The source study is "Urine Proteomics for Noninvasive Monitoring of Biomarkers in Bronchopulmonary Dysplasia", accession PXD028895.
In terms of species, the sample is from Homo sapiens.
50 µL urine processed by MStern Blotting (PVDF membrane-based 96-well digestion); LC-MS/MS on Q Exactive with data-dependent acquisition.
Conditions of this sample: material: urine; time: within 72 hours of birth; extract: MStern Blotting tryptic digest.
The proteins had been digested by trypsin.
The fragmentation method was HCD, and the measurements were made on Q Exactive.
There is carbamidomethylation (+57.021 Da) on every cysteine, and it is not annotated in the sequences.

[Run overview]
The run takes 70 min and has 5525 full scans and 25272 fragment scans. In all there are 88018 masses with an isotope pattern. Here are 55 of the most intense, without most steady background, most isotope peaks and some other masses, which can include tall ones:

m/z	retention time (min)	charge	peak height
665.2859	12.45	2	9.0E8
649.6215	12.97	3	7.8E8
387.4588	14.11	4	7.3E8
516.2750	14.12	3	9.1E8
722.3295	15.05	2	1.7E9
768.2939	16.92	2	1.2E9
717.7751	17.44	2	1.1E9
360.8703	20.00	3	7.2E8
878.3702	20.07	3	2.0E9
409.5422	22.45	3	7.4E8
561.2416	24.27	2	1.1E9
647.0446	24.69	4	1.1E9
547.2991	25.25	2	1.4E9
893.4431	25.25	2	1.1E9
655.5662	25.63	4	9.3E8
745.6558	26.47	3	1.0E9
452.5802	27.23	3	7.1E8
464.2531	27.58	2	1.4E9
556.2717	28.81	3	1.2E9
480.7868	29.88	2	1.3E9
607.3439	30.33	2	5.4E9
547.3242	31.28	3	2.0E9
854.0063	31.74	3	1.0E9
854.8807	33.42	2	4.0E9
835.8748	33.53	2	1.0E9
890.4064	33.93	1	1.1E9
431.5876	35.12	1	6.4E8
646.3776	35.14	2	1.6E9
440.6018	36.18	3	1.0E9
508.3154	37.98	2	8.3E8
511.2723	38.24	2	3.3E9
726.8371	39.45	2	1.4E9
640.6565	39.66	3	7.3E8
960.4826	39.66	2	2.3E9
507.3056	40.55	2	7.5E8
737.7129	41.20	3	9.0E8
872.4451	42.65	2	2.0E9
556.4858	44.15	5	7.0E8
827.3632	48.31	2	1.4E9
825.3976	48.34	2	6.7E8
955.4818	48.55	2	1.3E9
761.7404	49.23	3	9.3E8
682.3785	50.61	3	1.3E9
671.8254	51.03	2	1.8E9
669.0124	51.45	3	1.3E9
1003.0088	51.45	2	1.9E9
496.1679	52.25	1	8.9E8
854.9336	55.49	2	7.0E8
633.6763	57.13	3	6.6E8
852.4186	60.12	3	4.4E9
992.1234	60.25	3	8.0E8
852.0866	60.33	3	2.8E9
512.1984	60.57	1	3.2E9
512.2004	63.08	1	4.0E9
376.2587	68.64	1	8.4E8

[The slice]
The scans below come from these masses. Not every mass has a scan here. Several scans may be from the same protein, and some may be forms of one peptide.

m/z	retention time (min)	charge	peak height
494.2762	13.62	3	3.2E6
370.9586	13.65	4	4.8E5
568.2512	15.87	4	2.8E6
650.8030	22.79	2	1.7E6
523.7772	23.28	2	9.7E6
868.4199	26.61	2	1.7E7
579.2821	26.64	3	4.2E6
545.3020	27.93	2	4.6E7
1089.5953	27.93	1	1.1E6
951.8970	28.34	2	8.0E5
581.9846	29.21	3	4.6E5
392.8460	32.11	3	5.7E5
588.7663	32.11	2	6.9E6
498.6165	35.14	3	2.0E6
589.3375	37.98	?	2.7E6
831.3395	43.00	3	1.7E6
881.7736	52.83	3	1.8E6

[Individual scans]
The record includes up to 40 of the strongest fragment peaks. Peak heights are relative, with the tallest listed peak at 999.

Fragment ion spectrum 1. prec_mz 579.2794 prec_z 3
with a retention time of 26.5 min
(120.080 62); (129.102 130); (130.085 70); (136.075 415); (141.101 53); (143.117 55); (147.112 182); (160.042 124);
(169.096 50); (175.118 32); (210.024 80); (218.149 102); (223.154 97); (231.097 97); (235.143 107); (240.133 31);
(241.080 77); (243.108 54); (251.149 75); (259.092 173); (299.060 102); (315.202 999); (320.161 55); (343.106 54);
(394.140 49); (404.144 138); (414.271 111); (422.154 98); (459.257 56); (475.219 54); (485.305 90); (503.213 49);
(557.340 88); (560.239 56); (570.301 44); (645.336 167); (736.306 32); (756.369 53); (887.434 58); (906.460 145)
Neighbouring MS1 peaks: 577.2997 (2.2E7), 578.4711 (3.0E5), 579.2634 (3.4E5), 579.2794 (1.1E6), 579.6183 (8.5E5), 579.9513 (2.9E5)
Labelled peaks: y1 147.112, y2 218.149, y3 315.202, y4 414.271, y5 485.305, y6 645.336, y8 887.434, b2 259.092, b3 422.154, y1-18 129.102, y1-17 130.085, y7-17 756.369, b2-18 241.080, b3-18 404.144, b4-18 503.213, b5-18 560.239, a2 231.097, PA-28 internal 141.101, PA internal 169.096, NQ internal 243.108, YVG internal 320.161, immonium Y 136.075
Assignment: EEYVGLSANQCAVPAK
P(correct): 0.99
Close rivals: none found

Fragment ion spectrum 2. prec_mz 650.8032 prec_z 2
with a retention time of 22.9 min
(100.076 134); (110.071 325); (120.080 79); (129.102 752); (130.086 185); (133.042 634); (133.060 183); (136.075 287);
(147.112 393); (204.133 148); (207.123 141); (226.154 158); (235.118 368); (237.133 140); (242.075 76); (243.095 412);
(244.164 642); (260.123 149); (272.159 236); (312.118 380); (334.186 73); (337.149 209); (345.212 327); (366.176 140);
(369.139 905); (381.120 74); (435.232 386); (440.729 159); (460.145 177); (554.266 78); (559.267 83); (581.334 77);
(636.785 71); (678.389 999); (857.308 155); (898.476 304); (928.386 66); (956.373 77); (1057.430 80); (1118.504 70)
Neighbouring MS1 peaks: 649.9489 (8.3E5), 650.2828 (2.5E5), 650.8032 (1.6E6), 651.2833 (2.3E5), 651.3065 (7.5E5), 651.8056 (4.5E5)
Labelled peaks: y1 147.112, y2 244.164, y3 345.212, y5 581.334, y6 678.389, y8 898.476, b2 243.095, b4 460.145, b7 857.308, b8 956.373, b9 1057.430, y1-18 129.102, y1-17 130.086, y2-18 226.154, y8-18^2 440.729, a1 100.076, a8 928.386, PH-28 internal 207.123, PH internal 235.118, HV internal 237.133, PHV internal 334.186, CGY internal 381.120, PHVT internal 435.232, immonium H 110.071, immonium C(cam) 133.042, immonium Y 136.075
Assignment: (+27.99)-VDCGYPHVTPK
P(correct): 0.85
Close rivals: none found

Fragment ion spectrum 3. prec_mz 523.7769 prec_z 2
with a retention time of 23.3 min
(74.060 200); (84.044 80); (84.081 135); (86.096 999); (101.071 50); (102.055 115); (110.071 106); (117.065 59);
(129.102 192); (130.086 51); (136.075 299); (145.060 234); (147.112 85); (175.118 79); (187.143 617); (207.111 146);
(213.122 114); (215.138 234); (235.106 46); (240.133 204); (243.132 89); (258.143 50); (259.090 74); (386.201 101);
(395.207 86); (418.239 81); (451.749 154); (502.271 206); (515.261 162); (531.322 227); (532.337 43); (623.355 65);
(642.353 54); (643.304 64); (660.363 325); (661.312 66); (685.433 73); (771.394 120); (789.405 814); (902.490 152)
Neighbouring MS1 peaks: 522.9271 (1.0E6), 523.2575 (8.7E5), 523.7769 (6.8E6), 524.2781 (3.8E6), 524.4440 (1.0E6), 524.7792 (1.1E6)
Labelled peaks: y1 147.112, y5 661.312, y6 789.405, y6^2 395.207, b2 258.143, b5 642.353, b6 771.394, b6^2 386.201, y1-18 129.102, y1-17 130.086, y5-18 643.304, b2-18 240.133, prec-17^2 515.261, immonium E-18 84.044, immonium K-17 84.081, immonium Q 101.071, immonium E 102.055
Assignment: KEKQQEEK
P(correct): 0.98
Close rivals: none found

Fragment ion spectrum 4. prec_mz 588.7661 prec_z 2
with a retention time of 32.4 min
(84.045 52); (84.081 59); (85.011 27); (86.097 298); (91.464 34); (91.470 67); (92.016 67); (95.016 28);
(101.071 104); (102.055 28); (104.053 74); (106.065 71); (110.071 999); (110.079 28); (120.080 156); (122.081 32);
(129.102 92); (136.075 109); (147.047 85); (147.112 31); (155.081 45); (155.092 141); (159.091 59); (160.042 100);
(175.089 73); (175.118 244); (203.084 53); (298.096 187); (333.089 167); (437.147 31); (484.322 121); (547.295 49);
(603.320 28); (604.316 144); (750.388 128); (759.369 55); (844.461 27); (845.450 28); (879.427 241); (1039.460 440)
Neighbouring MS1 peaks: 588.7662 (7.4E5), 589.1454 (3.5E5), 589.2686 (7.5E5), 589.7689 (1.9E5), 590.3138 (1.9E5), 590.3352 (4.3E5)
Labelled peaks: y1 175.118, y4 603.320, y5 750.388, y6 879.427, y7 1039.460, b2 298.096, CEF internal 437.147, immonium E-18 84.045, immonium L/I 86.097, immonium E 102.055, immonium H 110.071, immonium F 120.080, immonium W 159.091
Assignment: HCEFWLER
P(correct): 0.99
Close rivals: none found

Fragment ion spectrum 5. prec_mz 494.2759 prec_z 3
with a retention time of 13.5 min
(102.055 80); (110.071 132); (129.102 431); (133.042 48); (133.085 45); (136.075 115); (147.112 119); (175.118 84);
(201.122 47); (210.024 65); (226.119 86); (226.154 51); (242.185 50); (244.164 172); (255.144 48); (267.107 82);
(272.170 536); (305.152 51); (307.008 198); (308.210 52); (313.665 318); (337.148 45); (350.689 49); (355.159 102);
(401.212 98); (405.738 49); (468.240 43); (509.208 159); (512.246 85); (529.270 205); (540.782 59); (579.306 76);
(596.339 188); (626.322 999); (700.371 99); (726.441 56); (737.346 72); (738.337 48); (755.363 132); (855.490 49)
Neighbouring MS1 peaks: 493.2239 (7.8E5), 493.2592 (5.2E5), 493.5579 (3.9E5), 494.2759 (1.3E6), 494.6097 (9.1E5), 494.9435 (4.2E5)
Labelled peaks: y1 175.118, y2 272.170, y3 401.212, y4 529.270, y5 626.322, y5^2 313.665, y6 755.363, b2 242.185, b6 726.441, b7 855.490, y2-17 255.144, y4-17 512.246, y5-17^2 305.152, y6-18 737.346, y6-17 738.337, PQ internal 226.119, QEP-18 internal 337.148, QEP internal 355.159, LQEP internal 468.240, immonium E 102.055
Assignment: KLKDLQEPQEPR
P(correct): 0.99
Close rivals: none found

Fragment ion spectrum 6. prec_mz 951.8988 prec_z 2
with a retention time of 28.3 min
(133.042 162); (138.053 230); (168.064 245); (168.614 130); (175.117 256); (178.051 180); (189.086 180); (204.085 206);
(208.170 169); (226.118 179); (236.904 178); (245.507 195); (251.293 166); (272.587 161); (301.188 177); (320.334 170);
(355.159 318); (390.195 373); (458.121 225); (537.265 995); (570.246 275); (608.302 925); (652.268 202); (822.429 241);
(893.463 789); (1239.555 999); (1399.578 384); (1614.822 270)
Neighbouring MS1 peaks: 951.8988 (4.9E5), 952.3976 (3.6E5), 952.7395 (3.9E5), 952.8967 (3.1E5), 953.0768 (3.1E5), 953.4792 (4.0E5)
Labelled peaks: y3 390.195, y4 537.265, y5 608.302, y7 822.429, y8 893.463, y11 1239.555, y12 1399.578, b2 189.086, immonium C(cam) 133.042
Assignment: STEDACGCEATLAFQDK
P(correct): 0.99
Close rivals: none found

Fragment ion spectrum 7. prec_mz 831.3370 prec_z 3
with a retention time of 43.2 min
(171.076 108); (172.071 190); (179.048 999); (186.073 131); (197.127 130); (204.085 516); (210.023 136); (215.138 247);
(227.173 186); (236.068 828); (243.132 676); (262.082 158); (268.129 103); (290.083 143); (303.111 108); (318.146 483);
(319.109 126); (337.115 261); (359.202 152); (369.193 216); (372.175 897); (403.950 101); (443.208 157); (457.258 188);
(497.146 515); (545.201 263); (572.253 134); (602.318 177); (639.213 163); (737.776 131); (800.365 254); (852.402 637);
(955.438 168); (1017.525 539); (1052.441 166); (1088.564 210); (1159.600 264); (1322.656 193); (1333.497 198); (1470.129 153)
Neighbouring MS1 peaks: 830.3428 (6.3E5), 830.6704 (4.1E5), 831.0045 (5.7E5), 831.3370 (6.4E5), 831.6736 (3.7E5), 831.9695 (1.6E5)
Labelled peaks: y1 179.048, y2 236.068, y3 337.115, y4 497.146, y6 639.213, b2 243.132, b3 372.175, b7 800.365, y3-18 319.109, a2 215.138, TC internal 262.082, AAC internal 303.111, EEIA internal 443.208, PGTCE internal 545.201
Assignment: LEEIAEDPGTCEICAYAACTGC isolated at M+2
P(correct): 0.90
Close rivals: none found

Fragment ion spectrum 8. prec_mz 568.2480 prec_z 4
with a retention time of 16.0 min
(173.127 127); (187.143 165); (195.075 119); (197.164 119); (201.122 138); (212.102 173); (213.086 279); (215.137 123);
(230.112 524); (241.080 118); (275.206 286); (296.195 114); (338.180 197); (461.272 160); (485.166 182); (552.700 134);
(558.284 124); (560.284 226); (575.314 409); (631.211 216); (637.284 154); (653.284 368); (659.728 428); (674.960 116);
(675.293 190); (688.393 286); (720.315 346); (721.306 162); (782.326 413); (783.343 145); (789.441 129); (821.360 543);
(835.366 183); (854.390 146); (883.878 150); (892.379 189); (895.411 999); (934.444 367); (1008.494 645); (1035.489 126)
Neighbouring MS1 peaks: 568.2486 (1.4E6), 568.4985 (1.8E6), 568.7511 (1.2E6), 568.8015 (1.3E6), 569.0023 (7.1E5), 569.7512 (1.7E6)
Labelled peaks: y2 275.206, y4 461.272, y5 575.314, y6 688.393, y7 789.441, b8^2 485.166, b10^2 631.211, b11^2 659.728, y5-17 558.284
Assignment: TGSHHCECYEGYTLNADKK
P(correct): 0.90
Close rivals: none found

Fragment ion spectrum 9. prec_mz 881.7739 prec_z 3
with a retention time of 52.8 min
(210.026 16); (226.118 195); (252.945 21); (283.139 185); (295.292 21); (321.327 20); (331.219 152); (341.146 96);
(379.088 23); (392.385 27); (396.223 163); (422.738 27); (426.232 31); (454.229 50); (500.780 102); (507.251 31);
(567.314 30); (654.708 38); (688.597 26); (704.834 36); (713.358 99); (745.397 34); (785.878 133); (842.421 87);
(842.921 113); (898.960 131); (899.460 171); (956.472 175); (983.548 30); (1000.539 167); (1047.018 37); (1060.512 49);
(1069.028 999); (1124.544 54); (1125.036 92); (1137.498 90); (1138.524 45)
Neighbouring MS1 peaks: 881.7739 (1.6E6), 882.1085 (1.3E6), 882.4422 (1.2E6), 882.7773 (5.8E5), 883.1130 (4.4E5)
Labelled peaks: y2 331.219, y6 745.397, y7^2 422.738, y9 1000.539, y9^2 500.780, y13^2 785.878, y14^2 842.421, y15^2 898.960, y16^2 956.472, y18^2 1069.028, b5 507.251, y18-17^2 1060.512, y19-17^2 1124.544, PQ internal 226.118, GPQ internal 283.139, PQD internal 341.146, LGPQ internal 396.223, PQDI internal 454.229, PQDII internal 567.314, y14^2 iso1 842.921, y15^2 iso1 899.460
Assignment: (-17.03)-QLGPQPQDIIYYEDGVVPTTDRR
P(correct): 0.90
Close rivals: none found

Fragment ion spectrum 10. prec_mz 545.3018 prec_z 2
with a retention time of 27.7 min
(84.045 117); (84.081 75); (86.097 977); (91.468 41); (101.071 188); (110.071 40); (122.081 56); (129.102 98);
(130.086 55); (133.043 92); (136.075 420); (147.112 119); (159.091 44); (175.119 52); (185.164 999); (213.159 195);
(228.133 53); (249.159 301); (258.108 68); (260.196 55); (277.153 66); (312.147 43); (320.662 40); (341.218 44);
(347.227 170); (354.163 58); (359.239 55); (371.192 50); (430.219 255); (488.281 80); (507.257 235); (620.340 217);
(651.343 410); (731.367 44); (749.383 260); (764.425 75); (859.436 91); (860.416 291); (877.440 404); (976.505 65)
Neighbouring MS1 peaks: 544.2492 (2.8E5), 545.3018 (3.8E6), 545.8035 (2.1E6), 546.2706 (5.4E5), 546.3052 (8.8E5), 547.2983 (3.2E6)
Labelled peaks: y1 147.112, y2 260.196, y3 347.227, y4 507.257, y5 620.340, y6 749.383, y7 877.440, y8 976.505, b2 213.159, b3 341.218, y1-18 129.102, y1-17 130.086, y6-18 731.367, y7-18 859.436, y7-17 860.416, y7-18^2 430.219, a2 185.164, VQ internal 228.133, QE internal 258.108, QEL internal 371.192, immonium E-18 84.045, immonium K-17 84.081, immonium L/I 86.097, immonium Q 101.071, immonium C(cam) 133.043
Assignment: LVQELCSLK
P(correct): 0.99
Close rivals: none found

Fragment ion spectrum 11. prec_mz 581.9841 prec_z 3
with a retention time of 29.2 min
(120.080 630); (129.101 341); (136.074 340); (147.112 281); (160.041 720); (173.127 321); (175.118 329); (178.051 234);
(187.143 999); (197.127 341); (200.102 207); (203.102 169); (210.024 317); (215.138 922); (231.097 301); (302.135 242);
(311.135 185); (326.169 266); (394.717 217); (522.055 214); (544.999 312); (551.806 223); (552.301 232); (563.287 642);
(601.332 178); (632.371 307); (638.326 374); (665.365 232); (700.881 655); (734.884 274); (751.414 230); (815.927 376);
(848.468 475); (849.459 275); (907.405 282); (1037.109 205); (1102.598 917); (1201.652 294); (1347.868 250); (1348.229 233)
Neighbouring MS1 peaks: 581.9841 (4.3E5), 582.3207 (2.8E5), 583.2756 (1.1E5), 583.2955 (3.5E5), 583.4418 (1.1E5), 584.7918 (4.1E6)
Labelled peaks: y1 147.112, y6 632.371, y10 1102.598, y10^2 551.806, y11 1201.652, y11^2 601.332, y12^2 665.365, y13^2 700.881, y15^2 815.927, b2 215.138, y1-18 129.101, b2-18 197.127, b3-18 326.169, a2 187.143, AQ internal 200.102, TE-28 internal 203.102, TE internal 231.097, immonium F 120.080
Assignment: ITEAQVAENRPGAFIK
P(correct): 0.99
Close rivals: none found

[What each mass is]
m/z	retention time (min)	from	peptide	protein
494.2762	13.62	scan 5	KLKDLQEPQEPR	GUCA2A
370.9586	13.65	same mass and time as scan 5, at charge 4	KLKDLQEPQEPR	GUCA2A
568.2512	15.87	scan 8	TGSHHCECYEGYTLNADKK	MATN3
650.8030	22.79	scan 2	(+27.99)-VDCGYPHVTPK	TFF3
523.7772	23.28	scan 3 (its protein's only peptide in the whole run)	KEKQQEEK	YTHDC2 (rests on one peptide)
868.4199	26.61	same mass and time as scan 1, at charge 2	EEYVGLSANQCAVPAK	TFF3
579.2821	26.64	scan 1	EEYVGLSANQCAVPAK	TFF3
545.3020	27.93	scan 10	LVQELCSLK	PRND
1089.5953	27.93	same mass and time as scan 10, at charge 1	LVQELCSLK	PRND
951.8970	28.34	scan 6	STEDACGCEATLAFQDK	MATN3
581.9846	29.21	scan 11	ITEAQVAENRPGAFIK	PRND
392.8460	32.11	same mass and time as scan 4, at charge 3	HCEFWLER	PRND
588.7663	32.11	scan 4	HCEFWLER	PRND
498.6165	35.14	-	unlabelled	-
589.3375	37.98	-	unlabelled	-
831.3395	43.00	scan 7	LEEIAEDPGTCEICAYAACTGC isolated at M+2	GUCA2A
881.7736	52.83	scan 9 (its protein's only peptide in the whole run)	(-17.03)-QLGPQPQDIIYYEDGVVPTTDRR	CD7 (rests on one peptide)

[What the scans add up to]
- Scans 1 and 2: 2 peptides of Trefoil factor 3 (TFF3, Q07654). These scans cover residues 22-37 and 40-50 of its 80 residues.
- Scans 4, 10 and 11: 3 peptides of Prion-like protein doppel (PRND, Q9UKY0). These scans cover residues 46-61 and 135-151 of its 176 residues.
- Scans 5 and 7: 2 peptides of Guanylin (GUCA2A, Q02747). These scans cover residues 38-49 and 94-115 of its 115 residues.
- Scans 6 and 8: 2 peptides of Matrilin-3 (MATN3, O15232). These scans cover residues 368-386 and 441-457 of its 486 residues.